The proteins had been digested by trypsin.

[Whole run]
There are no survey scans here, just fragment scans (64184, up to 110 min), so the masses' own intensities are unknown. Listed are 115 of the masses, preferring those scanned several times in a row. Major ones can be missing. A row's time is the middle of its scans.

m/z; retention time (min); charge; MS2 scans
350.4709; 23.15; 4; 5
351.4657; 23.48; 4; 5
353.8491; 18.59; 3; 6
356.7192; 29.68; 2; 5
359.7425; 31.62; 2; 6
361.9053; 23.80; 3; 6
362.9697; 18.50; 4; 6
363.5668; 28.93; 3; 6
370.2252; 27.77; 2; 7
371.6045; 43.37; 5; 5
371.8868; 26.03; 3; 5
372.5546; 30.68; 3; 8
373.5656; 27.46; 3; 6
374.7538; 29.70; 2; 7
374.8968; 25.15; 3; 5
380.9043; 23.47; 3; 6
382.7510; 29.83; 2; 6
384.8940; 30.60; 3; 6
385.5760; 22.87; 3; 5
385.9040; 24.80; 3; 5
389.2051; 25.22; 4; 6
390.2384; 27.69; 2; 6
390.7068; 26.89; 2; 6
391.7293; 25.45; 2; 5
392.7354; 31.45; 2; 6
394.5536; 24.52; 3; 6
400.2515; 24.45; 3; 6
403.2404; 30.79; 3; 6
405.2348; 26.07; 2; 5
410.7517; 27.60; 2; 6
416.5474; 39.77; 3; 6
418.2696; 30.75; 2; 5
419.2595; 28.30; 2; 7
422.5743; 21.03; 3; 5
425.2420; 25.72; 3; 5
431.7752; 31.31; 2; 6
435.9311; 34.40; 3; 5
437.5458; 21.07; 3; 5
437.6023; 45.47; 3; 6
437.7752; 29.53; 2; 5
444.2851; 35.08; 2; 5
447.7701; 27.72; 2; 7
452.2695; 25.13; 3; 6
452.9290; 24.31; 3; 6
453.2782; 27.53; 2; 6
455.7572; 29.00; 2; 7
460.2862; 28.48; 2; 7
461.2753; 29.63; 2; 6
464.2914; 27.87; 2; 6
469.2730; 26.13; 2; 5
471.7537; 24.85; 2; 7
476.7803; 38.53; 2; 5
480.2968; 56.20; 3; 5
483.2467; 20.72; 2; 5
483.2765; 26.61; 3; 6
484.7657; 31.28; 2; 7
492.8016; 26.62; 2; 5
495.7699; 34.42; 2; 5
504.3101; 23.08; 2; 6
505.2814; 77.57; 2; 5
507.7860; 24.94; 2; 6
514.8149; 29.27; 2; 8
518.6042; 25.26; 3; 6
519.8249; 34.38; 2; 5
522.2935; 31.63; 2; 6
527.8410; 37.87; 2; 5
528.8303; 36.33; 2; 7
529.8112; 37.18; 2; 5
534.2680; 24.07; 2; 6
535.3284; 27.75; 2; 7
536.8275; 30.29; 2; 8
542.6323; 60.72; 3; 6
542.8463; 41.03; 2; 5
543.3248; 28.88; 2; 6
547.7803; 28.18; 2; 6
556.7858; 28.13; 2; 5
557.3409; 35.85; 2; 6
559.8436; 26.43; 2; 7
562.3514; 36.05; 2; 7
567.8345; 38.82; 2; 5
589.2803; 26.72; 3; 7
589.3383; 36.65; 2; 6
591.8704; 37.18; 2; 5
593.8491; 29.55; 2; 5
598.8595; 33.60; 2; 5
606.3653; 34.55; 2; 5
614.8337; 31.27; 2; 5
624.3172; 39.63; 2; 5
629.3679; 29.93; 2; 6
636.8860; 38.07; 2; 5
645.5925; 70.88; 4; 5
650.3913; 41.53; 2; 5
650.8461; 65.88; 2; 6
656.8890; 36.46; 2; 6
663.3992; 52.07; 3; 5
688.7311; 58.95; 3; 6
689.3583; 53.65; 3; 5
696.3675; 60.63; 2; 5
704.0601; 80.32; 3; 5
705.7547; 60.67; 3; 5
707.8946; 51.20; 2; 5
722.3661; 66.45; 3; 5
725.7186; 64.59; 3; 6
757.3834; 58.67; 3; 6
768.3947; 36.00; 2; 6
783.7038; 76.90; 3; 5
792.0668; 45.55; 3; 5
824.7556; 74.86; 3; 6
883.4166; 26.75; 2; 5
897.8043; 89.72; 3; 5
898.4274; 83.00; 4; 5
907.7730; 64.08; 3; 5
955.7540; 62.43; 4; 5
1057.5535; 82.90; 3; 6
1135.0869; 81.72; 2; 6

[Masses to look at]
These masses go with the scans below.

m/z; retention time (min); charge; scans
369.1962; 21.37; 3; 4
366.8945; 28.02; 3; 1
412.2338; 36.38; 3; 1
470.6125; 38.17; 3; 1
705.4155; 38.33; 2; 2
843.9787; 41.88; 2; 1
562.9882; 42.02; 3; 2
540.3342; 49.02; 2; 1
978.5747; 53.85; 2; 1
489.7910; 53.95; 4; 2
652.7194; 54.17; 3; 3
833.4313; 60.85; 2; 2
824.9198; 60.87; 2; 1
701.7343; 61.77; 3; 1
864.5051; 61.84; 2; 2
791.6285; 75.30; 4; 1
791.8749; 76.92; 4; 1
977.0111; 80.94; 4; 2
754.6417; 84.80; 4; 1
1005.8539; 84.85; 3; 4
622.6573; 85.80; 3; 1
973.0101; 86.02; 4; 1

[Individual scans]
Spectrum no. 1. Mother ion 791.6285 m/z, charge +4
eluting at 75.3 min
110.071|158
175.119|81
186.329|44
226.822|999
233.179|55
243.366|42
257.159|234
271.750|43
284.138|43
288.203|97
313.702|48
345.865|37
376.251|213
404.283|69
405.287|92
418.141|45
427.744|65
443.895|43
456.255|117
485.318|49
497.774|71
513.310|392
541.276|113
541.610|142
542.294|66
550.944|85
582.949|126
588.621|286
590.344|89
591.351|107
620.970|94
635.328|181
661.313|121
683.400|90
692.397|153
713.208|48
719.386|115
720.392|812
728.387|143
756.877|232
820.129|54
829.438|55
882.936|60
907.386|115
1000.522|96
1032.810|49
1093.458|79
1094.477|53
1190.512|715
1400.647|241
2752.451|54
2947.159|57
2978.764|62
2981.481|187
Proposed peptide: (tmtpro)-AHIGGNGTAGEWGHNPLPWMDEDELR
Est. probability: 99%
Fragment ions:
mz,ion
175.12,y1
288.20,y2
661.31,y5
907.39,y7
1093.46,y8
1190.51,y9
1400.65,y11
376.25,b1
513.31,b2
257.16,b2++
313.70,b3++
427.74,b6++
456.26,b7++
542.29,b9++
635.33,b11++
756.88,b13++
588.62,b15+++
620.97,b16+++
497.77,b8-H2O++
485.32,a2
284.14,int. PW
110.07,immonium H

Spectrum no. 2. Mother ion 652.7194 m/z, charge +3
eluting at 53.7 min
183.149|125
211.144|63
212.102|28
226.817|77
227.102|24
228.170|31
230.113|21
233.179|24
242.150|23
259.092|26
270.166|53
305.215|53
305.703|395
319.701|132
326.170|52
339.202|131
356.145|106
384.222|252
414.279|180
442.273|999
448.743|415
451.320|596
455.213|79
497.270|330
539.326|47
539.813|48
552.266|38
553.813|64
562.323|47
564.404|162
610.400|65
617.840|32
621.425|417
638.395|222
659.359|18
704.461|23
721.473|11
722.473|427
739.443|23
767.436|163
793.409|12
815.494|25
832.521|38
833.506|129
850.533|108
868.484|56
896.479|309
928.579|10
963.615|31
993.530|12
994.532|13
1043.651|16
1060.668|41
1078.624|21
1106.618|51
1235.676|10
Proposed peptide: (tmtpro)-HPVEEPLQTGIK(tmtpro)
Est. probability: 99%
Fragment ions:
mz,ion
451.32,y1
564.40,y2
621.43,y3
722.47,y4
850.53,y5
963.62,y6
1060.67,y7
442.27,b1
539.33,b2
270.17,b2++
638.40,b3
319.70,b3++
767.44,b4
384.22,b4++
896.48,b5
448.74,b5++
993.53,b6
497.27,b6++
1106.62,b7
553.81,b7++
617.84,b8++
704.46,y4-H2O
832.52,y5-H2O
833.51,y5-NH3
1043.65,y7-NH3
659.36,b9-H2O++
414.28,a1
610.40,a3
739.44,a4
868.48,a5
1078.62,a7
183.15,int. PL-CO
211.14,int. PL
212.10,int. QT-H2O
227.10,int. EP
230.11,int. QT
242.15,int. LQ
259.09,int. EE
326.17,int. PVE
339.20,int. PLQ
356.15,int. EEP
455.21,int. PVEE
552.27,int. PVEEP
305.22,tag ion
994.53,b6 isotope

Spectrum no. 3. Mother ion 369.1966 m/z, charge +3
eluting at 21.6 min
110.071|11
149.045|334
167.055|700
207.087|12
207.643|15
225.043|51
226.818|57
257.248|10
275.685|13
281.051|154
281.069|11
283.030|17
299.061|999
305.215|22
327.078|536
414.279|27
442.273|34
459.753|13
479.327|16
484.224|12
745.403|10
Proposed peptide: no peptide assigned

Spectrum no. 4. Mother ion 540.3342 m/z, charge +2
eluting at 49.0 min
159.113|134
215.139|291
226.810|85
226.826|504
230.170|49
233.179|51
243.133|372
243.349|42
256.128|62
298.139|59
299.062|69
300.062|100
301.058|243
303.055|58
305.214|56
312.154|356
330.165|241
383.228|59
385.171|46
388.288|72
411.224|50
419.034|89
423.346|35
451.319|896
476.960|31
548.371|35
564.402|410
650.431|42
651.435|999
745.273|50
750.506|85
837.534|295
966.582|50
Proposed peptide: (ac)-SISVSIK(tmtpro)
Est. probability: 30%
Other candidates: (ac)-SISSVIK(tmtpro) - 20%
These differ by one swap of neighbours.
Fragment ions under the best match:
mz,ion
451.32,y1
564.40,y2
651.44,y3
750.51,y4
837.53,y5
243.13,b2
330.17,b3
312.15,b3-H2O
411.22,b4-H2O
215.14,a2
305.21,tag ion

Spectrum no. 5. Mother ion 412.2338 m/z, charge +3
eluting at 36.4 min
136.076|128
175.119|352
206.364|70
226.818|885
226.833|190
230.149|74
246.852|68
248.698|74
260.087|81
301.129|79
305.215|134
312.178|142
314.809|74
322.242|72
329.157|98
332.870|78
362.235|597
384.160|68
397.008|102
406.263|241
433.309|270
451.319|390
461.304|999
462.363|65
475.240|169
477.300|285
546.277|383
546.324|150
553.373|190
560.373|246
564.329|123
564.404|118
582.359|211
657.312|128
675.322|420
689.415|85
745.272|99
Proposed peptide: (tmtpro)-GVVEAYHR
Est. probability: 99%
Fragment ions:
mz,ion
175.12,y1
312.18,y2
475.24,y3
546.28,y4
675.32,y5
362.24,b1
461.30,b2
560.37,b3
689.42,b4
657.31,y5-H2O
329.16,y5-H2O++
433.31,a2
301.13,int. YH
136.08,immonium Y
305.22,tag ion

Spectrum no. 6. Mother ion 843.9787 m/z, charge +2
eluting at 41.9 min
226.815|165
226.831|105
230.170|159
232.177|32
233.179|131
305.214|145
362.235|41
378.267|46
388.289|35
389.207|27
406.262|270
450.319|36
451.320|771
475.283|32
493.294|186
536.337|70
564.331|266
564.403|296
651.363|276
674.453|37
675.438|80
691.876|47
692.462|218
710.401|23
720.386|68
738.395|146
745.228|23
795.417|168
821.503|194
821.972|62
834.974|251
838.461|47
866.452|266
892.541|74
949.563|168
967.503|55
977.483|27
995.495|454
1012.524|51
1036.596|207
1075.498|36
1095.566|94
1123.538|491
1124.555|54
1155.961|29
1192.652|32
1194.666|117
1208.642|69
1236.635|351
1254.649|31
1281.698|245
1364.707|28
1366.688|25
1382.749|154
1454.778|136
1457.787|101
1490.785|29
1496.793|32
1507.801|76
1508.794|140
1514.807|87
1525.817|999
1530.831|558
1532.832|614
Proposed peptide: (tmtpro)-TSASSGAEQIK(tmtpro)
Est. probability: 99%
Fragment ions:
mz,ion
451.32,y1
564.40,y2
692.46,y3
821.50,y4
892.54,y5
949.56,y6
475.28,y6++
1036.60,y7
1194.67,y9
1281.70,y10
406.26,b1
493.29,b2
564.33,b3
651.36,b4
738.40,b5
795.42,b6
866.45,b7
995.50,b8
1236.64,b10
674.45,y3-H2O
675.44,y3-NH3
720.39,b5-H2O
977.48,b8-H2O
378.27,a1
536.34,a3
710.40,a5
838.46,a7
967.50,a8
1208.64,a10
834.97,parent-H2O++
305.21,tag ion

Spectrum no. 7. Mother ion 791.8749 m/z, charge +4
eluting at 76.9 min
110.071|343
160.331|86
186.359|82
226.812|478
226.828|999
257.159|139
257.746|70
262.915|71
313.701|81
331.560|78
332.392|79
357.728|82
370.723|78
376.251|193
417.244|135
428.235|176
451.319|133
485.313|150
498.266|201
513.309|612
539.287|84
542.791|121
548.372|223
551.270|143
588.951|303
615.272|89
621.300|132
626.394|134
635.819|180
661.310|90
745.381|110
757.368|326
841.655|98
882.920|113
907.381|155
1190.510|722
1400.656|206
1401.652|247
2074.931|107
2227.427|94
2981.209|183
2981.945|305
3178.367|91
Against scan 1, this peptide measures about 0.99 Da heavier. The peaks in common include scan 1's b1, b2, b2++, b3++, y5, y7, y9 and y11. Shifted by that mass, divided by the ion's charge: scan 1's b6++ to 428.24, b9++ to 542.79, b11++ to 635.82, b13++ to 757.37, b15+++ to 588.95.
Proposed peptide: (tmtpro)-AHIGGN(deam)GTAGEWGHNPLPWMDEDELR
Est. probability: 98%
Fragment ions:
mz,ion
417.24,y3
661.31,y5
907.38,y7
1190.51,y9
1400.66,y11
376.25,b1
513.31,b2
257.16,b2++
626.39,b3
313.70,b3++
370.72,b5++
428.24,b6++
542.79,b9++
635.82,b11++
757.37,b13++
882.92,b15++
588.95,b15+++
621.30,b16+++
498.27,b8-H2O++
485.31,a2
110.07,immonium H
1401.65,y11 isotope

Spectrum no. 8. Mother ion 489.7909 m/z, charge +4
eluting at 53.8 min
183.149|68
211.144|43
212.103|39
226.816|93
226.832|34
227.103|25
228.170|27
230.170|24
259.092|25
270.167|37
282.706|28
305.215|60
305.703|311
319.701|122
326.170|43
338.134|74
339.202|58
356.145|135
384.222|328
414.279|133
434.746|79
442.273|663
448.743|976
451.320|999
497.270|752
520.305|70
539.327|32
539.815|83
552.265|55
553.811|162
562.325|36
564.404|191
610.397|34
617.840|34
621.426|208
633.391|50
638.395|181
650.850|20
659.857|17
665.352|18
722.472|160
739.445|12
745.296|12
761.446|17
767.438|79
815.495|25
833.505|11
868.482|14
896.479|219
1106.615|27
Same neutral mass as scan 2, at another charge and at about the same time. Recurring here: that scan's b6++, b7, b7++, b8++, y1, y2, y3 and y4.
Proposed peptide: (tmtpro)-HPVEEPLQTGIK(tmtpro)
Est. probability: 99%
Fragment ions:
mz,ion
451.32,y1
564.40,y2
282.71,y2++
621.43,y3
722.47,y4
442.27,b1
539.33,b2
270.17,b2++
638.40,b3
319.70,b3++
767.44,b4
384.22,b4++
896.48,b5
448.74,b5++
497.27,b6++
1106.62,b7
553.81,b7++
617.84,b8++
833.51,y5-NH3
659.86,b9-NH3++
414.28,a1
610.40,a3
739.45,a4
868.48,a5
183.15,int. PL-CO
211.14,int. PL
227.10,int. EP
259.09,int. EE
326.17,int. PVE
338.13,int. EEP-H2O
339.20,int. PLQ
356.15,int. EEP
552.27,int. PVEEP
665.35,int. PVEEPL
305.22,tag ion

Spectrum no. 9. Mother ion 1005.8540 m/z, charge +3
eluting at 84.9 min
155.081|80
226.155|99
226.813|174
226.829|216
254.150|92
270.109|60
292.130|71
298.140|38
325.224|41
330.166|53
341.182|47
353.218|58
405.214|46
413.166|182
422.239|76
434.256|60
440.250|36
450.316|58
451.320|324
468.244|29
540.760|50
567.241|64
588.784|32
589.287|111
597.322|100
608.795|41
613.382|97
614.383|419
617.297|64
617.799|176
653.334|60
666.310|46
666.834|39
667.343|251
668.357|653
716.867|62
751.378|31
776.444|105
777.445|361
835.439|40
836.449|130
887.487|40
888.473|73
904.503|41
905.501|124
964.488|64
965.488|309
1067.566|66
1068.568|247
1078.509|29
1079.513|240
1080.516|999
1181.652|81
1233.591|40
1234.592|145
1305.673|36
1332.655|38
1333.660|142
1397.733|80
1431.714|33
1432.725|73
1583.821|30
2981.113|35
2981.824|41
Proposed peptide: (tmtpro)-EYAPAEDPGVVSVSEIYQYYK(tmtpro)
Est. probability: 99%
Fragment ions:
mz,ion
451.32,y1
614.38,y2
777.45,y3
905.50,y4
1068.57,y5
1181.65,y6
1397.73,y8
1583.82,y10
434.26,b1
597.32,b2
668.36,b3
836.45,b5
965.49,b6
1080.52,b7
1234.59,b9
1333.66,b10
1432.73,b11
888.47,y4-NH3
155.08,int. PG
254.15,int. PGV
270.11,int. DPG
292.13,int. YQ
298.14,int. PAE
330.17,int. SEI
353.22,int. PGVV
405.21,int. IYQ
413.17,int. PAED
440.25,int. PGVVS
567.24,int. PAEDPG

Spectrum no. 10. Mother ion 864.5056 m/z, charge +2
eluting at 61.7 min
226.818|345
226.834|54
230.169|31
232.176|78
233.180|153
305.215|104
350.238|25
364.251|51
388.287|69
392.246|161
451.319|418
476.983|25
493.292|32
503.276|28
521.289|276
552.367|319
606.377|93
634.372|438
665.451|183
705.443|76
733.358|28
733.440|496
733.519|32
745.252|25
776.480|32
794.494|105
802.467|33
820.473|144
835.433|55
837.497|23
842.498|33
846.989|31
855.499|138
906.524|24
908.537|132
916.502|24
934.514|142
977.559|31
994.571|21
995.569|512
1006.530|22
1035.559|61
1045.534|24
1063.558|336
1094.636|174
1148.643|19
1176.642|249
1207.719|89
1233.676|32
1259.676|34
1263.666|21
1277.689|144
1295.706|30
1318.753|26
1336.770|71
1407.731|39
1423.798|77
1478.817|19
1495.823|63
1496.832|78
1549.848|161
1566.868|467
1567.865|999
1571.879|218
Proposed peptide: (tmtpro)-SELVSNELTK(tmtpro)
Est. probability: 99%
Fragment ions:
mz,ion
451.32,y1
552.37,y2
665.45,y3
794.49,y4
908.54,y5
995.57,y6
1094.64,y7
1207.72,y8
1336.77,y9
392.25,b1
521.29,b2
634.37,b3
733.44,b4
820.47,b5
934.51,b6
1063.56,b7
1176.64,b8
1277.69,b9
776.48,y4-H2O
977.56,y6-H2O
1318.75,y9-H2O
503.28,b2-H2O
802.47,b5-H2O
916.50,b6-H2O
1259.68,b9-H2O
364.25,a1
493.29,a2
606.38,a3
705.44,a4
906.52,a6
1035.56,a7
1148.64,a8
855.50,parent-H2O++
305.22,tag ion

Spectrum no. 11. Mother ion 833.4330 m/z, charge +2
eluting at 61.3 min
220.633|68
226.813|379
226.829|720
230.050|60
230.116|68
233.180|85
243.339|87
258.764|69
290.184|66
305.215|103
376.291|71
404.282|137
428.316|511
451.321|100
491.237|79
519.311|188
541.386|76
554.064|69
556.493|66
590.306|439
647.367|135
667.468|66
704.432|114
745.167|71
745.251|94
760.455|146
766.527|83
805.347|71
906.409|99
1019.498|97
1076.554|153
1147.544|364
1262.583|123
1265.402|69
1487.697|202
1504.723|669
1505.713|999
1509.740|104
Proposed peptide: (tmtpro)-VDQLSNDVNAMR
Est. probability: 99%
Fragment ions:
mz,ion
491.24,y4
590.31,y5
906.41,y8
1019.50,y9
1147.54,y10
1262.58,y11
404.28,b1
519.31,b2
647.37,b3
760.46,b4
1076.55,b7
376.29,a1
305.22,tag ion

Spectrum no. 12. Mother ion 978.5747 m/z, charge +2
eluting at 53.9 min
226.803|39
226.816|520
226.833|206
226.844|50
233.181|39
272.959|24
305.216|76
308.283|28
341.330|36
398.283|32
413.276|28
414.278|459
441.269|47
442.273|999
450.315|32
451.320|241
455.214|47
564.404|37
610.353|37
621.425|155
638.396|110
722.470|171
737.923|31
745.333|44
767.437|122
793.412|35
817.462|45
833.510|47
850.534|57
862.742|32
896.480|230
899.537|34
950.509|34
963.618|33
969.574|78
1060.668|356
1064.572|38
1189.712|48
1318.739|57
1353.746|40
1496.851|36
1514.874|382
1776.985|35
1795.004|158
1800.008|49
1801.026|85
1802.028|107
Same neutral mass as scan 8, at another charge and at about the same time. The peaks in common include scan 8's b1, b3, b4, b5, y1, y2, y3 and y4.
Proposed peptide: (tmtpro)-HPVEEPLQTGIK(tmtpro)
Est. probability: 99%
Fragment ions:
mz,ion
451.32,y1
564.40,y2
621.43,y3
722.47,y4
850.53,y5
963.62,y6
1060.67,y7
1189.71,y8
1514.87,y11
442.27,b1
638.40,b3
767.44,b4
896.48,b5
833.51,y5-NH3
1496.85,y11-H2O
414.28,a1
969.57,parent-H2O++
455.21,int. PVEE
610.35,int. PLQTGI
305.22,tag ion

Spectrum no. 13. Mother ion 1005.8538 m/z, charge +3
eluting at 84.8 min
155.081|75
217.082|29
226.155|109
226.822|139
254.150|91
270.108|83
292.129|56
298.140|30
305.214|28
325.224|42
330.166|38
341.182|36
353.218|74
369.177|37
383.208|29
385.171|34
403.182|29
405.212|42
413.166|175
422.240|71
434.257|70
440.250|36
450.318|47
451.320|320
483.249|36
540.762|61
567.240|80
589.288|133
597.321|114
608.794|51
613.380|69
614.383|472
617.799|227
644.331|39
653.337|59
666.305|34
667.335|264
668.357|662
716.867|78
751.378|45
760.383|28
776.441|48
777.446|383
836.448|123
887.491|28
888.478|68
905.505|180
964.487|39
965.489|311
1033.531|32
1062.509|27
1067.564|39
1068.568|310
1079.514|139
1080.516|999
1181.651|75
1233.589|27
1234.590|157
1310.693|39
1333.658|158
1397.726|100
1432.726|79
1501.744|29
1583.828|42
The same precursor as scan 9 and at about the same time. The peaks in common include that scan's y1, y2, y3, y4, y5, y6, y8 and y10.
Proposed peptide: (tmtpro)-EYAPAEDPGVVSVSEIYQYYK(tmtpro)
Est. probability: 99%
Fragment ions:
mz,ion
451.32,y1
614.38,y2
777.45,y3
905.51,y4
1068.57,y5
1181.65,y6
1310.69,y7
1397.73,y8
1583.83,y10
434.26,b1
597.32,b2
668.36,b3
836.45,b5
965.49,b6
1080.52,b7
1234.59,b9
1333.66,b10
1432.73,b11
887.49,y4-H2O
888.48,y4-NH3
1062.51,b7-H2O
1501.74,b12-H2O
155.08,int. PG
217.08,int. SE
254.15,int. PGV
270.11,int. DPG
292.13,int. YQ
298.14,int. PAE
330.17,int. SEI
353.22,int. PGVV
369.18,int. APAE
403.18,int. SVSE
405.21,int. IYQ
413.17,int. PAED
440.25,int. PGVVS
567.24,int. PAEDPG
305.21,tag ion

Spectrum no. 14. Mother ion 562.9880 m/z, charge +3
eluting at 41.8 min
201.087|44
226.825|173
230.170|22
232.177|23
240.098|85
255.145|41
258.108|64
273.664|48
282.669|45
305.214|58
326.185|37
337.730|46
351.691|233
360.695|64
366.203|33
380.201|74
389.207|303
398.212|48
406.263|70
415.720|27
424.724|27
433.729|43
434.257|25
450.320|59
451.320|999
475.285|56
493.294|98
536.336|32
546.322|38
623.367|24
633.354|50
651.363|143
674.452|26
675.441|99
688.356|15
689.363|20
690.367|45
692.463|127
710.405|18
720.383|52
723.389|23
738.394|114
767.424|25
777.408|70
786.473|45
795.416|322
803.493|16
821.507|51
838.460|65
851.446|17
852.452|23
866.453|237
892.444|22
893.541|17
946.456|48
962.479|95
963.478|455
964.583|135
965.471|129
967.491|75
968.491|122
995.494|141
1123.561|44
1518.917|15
The same neutral mass as scan 6, at another charge and at about the same time. Recurring here: that scan's b5, b6, b7, b8, y1, y3, y4 and y6++.
Proposed peptide: (tmtpro)-TSASSGAEQIK(tmtpro)
Est. probability: 99%
Fragment ions:
mz,ion
451.32,y1
692.46,y3
821.51,y4
475.29,y6++
406.26,b1
493.29,b2
651.36,b4
738.39,b5
795.42,b6
866.45,b7
995.49,b8
1123.56,b9
674.45,y3-H2O
675.44,y3-NH3
803.49,y4-H2O
546.32,b3-H2O
633.35,b4-H2O
720.38,b5-H2O
777.41,b6-H2O
536.34,a3
623.37,a4
710.41,a5
767.42,a6
838.46,a7
201.09,int. AE
240.10,int. EQ-H2O
258.11,int. EQ
305.21,tag ion

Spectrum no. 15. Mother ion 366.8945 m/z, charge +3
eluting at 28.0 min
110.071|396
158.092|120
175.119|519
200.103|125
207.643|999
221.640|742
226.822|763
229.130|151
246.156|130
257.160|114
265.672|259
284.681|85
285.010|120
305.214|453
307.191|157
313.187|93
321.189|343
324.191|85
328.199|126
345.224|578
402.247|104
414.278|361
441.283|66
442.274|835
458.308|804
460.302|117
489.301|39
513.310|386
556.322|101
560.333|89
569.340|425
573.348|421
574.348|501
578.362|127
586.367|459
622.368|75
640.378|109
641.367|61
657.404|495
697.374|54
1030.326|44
Proposed peptide: (tmtpro)-HAQIVAR
Est. probability: 99%
Fragment ions:
mz,ion
175.12,y1
246.16,y2
345.22,y3
458.31,y4
586.37,y5
657.40,y6
442.27,b1
221.64,b1++
513.31,b2
257.16,b2++
641.37,b3
321.19,b3++
158.09,y1-NH3
229.13,y2-NH3
328.20,y3-NH3
441.28,y4-NH3
569.34,y5-NH3
640.38,y6-NH3
414.28,a1
200.10,int. AQ
313.19,int. AQI
110.07,immonium H
305.21,tag ion

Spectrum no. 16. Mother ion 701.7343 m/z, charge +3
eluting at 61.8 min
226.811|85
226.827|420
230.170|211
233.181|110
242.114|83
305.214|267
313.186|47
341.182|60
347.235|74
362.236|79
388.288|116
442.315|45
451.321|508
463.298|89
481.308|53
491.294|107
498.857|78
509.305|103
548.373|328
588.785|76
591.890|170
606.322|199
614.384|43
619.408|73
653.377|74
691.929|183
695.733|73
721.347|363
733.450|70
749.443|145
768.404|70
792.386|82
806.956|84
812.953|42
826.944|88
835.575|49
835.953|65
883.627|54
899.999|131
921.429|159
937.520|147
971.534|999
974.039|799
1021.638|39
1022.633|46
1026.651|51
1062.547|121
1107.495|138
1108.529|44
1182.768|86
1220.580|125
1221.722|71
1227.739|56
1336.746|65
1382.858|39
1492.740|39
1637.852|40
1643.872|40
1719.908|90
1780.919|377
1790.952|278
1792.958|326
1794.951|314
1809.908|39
Proposed peptide: (tmtpro)-WDDAEGELK(tmtpro)K(tmtpro)
Est. probability: 99%
Fragment ions:
mz,ion
451.32,y1
883.63,y2
442.32,y2++
498.86,y3++
1182.77,y5
591.89,y5++
1382.86,y7
691.93,y7++
749.44,y8++
806.96,y9++
491.29,b1
606.32,b2
721.35,b3
792.39,b4
921.43,b5
1107.50,b7
1220.58,b8
826.94,b9++
463.30,a1
695.73,parent-H2O+++
305.21,tag ion

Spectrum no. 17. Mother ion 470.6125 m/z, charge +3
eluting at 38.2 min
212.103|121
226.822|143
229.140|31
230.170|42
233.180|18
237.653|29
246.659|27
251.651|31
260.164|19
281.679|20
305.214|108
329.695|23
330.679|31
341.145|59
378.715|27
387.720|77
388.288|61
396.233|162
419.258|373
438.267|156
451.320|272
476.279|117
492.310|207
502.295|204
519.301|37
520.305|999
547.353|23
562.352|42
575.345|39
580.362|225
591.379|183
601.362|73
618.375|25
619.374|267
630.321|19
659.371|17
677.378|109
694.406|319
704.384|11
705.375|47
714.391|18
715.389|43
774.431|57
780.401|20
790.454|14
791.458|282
Proposed peptide: (tmtpro)-NTVPNEK(tmtpro)
Est. probability: 99%
Fragment ions:
mz,ion
451.32,y1
580.36,y2
694.41,y3
791.46,y4
396.23,y4++
419.26,b1
520.31,b2
619.37,b3
562.35,y2-H2O
281.68,y2-H2O++
677.38,y3-NH3
774.43,y4-NH3
387.72,y4-NH3++
502.30,b2-H2O
601.36,b3-H2O
492.31,a2
591.38,a3
212.10,int. PN
341.15,int. PNE
305.21,tag ion

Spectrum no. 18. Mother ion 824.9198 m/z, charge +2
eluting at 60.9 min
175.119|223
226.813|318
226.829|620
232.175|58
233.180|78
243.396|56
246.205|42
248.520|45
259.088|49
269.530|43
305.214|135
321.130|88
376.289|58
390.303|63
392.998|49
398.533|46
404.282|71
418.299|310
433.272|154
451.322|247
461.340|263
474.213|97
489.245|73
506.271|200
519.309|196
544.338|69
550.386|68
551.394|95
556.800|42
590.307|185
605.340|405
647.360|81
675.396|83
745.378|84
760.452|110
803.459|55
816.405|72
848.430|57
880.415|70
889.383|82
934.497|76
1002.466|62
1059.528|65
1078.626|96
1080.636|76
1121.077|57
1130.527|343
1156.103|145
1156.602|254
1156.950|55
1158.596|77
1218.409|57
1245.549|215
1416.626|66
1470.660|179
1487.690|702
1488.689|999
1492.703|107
Against scan 11, this peptide measures about 17.03 Da lighter. The peaks in common include that scan's b1, b2, b4 and y5. Shifted by that mass: scan 11's b7 to 1059.53, y8 to 889.38, y9 to 1002.47, y10 to 1130.53, y11 to 1245.55.
Proposed peptide: (tmtpro)-VDQLSN(-nh3)DVNAMR
Est. probability: 70%
Fragment ions:
mz,ion
175.12,y1
590.31,y5
889.38,y8
1002.47,y9
1130.53,y10
1245.55,y11
404.28,b1
519.31,b2
760.45,b4
1059.53,b7
1158.60,b8
474.21,y4-NH3
376.29,a1
816.41,parent-NH3++
305.21,tag ion

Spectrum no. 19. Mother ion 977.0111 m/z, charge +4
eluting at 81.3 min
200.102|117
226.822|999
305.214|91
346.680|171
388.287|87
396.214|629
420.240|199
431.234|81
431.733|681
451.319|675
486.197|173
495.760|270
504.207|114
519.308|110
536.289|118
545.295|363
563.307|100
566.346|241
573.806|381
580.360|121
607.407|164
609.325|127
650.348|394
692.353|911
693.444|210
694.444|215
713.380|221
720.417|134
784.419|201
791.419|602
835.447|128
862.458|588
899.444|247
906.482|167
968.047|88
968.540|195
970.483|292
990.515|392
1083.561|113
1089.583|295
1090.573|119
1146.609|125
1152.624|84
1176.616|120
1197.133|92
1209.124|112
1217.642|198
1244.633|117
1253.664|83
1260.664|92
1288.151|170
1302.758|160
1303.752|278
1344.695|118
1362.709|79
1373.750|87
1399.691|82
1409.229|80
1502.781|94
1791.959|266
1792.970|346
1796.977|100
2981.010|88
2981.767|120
Proposed peptide: (tmtpro)-GSNEVAQVGAISANNDK(tmtpro)EIGQMLADAM(ox)DK(tmtpro)
Est. probability: 99%
Fragment ions:
mz,ion
451.32,y1
566.35,y2
713.38,y3
784.42,y4
899.44,y5
970.48,y6
1083.56,y7
1399.69,y10
1209.12,y16++
1244.63,y17++
1288.15,y18++
1344.70,y19++
563.31,b3
692.35,b4
791.42,b5
862.46,b6
990.52,b7
1089.58,b8
1146.61,b9
1217.64,b10
1197.13,b18++
1253.66,b19++
720.42,y4-CH4SO
835.45,y5-CH4SO
906.48,y6-CH4SO
545.30,b3-H2O
200.10,int. AQ
305.21,tag ion

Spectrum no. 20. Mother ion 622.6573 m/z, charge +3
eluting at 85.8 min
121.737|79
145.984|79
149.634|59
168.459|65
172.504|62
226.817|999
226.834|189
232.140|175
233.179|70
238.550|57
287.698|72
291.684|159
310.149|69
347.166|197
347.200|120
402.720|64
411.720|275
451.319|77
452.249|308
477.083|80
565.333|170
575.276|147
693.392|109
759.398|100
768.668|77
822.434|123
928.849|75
Proposed peptide: (tmtpro)-M(ox)LQEAVDALLDN(deam)GR
Est. probability: 99%
Fragment ions:
mz,ion
232.14,y2
347.17,y3
575.28,y5
759.40,y7
452.25,b1
565.33,b2
693.39,b3
822.43,b4

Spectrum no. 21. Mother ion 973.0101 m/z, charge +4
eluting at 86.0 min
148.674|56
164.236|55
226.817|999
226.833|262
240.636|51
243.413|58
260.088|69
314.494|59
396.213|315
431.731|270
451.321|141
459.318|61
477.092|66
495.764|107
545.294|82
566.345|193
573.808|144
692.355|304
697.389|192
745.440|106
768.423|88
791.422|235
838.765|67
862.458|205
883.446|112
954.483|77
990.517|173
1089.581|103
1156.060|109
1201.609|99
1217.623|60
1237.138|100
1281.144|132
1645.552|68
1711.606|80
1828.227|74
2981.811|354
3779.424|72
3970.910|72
Against scan 19, the neutral mass is about 16.00 Da lighter. The peaks in common include that scan's b4, b5, b6, b7, b8, b10, y1 and y2. Shifted by that mass: scan 19's y3 to 697.39, y4 to 768.42, y5 to 883.45, y6 to 954.48.
Proposed peptide: (tmtpro)-GSNEVAQVGAISANNDK(tmtpro)EIGQMLADAMDK(tmtpro)
Est. probability: 90%
Fragment ions:
mz,ion
451.32,y1
566.35,y2
697.39,y3
768.42,y4
883.45,y5
954.48,y6
692.36,b4
791.42,b5
862.46,b6
990.52,b7
1089.58,b8
1217.62,b10
545.29,b3-H2O

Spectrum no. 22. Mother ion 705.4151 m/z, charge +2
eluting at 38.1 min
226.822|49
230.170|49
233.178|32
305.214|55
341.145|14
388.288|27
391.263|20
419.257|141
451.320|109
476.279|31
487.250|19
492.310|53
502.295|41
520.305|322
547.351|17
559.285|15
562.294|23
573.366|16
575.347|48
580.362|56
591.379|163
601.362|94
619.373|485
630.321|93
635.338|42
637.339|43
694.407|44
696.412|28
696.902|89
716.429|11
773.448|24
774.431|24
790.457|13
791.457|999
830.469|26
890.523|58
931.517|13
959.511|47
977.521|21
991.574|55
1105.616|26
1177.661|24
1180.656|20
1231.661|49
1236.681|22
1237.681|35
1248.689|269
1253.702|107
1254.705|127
The same neutral mass as scan 17, at another charge and at about the same time. Recurring here: that scan's b1, b2, b3, y1, y2, y3 and y4.
Proposed peptide: (tmtpro)-NTVPNEK(tmtpro)
Est. probability: 99%
Fragment ions:
mz,ion
451.32,y1
580.36,y2
694.41,y3
791.46,y4
890.52,y5
991.57,y6
419.26,b1
520.31,b2
619.37,b3
716.43,b4
830.47,b5
959.51,b6
773.45,y4-H2O
774.43,y4-NH3
502.30,b2-H2O
601.36,b3-H2O
391.26,a1
492.31,a2
591.38,a3
931.52,a6
696.41,parent-H2O++
696.90,parent-NH3++
341.15,int. PNE
305.21,tag ion

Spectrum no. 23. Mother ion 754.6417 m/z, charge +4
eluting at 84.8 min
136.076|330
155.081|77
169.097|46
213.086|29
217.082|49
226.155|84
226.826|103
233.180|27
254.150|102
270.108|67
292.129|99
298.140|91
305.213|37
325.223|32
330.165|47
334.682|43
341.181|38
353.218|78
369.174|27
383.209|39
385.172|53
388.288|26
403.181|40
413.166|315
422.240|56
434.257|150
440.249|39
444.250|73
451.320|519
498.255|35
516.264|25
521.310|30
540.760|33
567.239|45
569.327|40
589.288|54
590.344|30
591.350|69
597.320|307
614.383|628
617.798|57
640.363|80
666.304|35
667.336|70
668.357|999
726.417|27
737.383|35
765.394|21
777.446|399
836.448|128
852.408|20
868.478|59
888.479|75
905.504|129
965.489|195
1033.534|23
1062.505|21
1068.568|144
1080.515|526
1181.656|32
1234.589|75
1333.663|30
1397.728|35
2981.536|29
Same neutral mass as scan 13, at another charge and at about the same time. Shared peaks include scan 13's b10, y1, y2, y3, y4, y5, y6 and y8.
Proposed peptide: (tmtpro)-EYAPAEDPGVVSVSEIYQYYK(tmtpro)
Est. probability: 99%
Fragment ions:
mz,ion
451.32,y1
614.38,y2
777.45,y3
905.50,y4
1068.57,y5
1181.66,y6
1397.73,y8
434.26,b1
597.32,b2
668.36,b3
836.45,b5
965.49,b6
1080.52,b7
1234.59,b9
1333.66,b10
888.48,y4-NH3
1062.51,b7-H2O
569.33,a2
640.36,a3
155.08,int. PG
169.10,int. AP
213.09,int. DP
217.08,int. SE
254.15,int. PGV
270.11,int. DPG
292.13,int. YQ
298.14,int. PAE
330.17,int. SEI
353.22,int. PGVV
369.17,int. APAE
403.18,int. SVSE
413.17,int. PAED
440.25,int. PGVVS
567.24,int. PAEDPG
136.08,immonium Y
305.21,tag ion

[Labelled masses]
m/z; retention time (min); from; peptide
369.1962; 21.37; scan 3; unassigned
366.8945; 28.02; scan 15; (tmtpro)-HAQIVAR
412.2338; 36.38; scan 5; (tmtpro)-GVVEAYHR
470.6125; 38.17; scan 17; (tmtpro)-NTVPNEK(tmtpro)
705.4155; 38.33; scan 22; (tmtpro)-NTVPNEK(tmtpro)
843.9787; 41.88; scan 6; (tmtpro)-TSASSGAEQIK(tmtpro)
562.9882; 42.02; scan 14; (tmtpro)-TSASSGAEQIK(tmtpro)
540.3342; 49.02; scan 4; (ac)-SISVSIK(tmtpro) (only a guess)
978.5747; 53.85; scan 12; (tmtpro)-HPVEEPLQTGIK(tmtpro)
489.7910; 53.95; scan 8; (tmtpro)-HPVEEPLQTGIK(tmtpro)
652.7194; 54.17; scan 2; (tmtpro)-HPVEEPLQTGIK(tmtpro)
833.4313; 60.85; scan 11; (tmtpro)-VDQLSNDVNAMR
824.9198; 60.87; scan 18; (tmtpro)-VDQLSN(-nh3)DVNAMR (uncertain)
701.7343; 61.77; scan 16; (tmtpro)-WDDAEGELK(tmtpro)K(tmtpro)
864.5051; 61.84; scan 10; (tmtpro)-SELVSNELTK(tmtpro)
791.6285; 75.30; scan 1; (tmtpro)-AHIGGNGTAGEWGHNPLPWMDEDELR
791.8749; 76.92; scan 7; (tmtpro)-AHIGGN(deam)GTAGEWGHNPLPWMDEDELR
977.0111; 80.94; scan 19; (tmtpro)-GSNEVAQVGAISANNDK(tmtpro)EIGQMLADAM(ox)DK(tmtpro)
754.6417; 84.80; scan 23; (tmtpro)-EYAPAEDPGVVSVSEIYQYYK(tmtpro)
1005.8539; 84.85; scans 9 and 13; (tmtpro)-EYAPAEDPGVVSVSEIYQYYK(tmtpro)
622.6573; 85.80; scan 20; (tmtpro)-M(ox)LQEAVDALLDN(deam)GR
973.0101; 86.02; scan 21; (tmtpro)-GSNEVAQVGAISANNDK(tmtpro)EIGQMLADAMDK(tmtpro)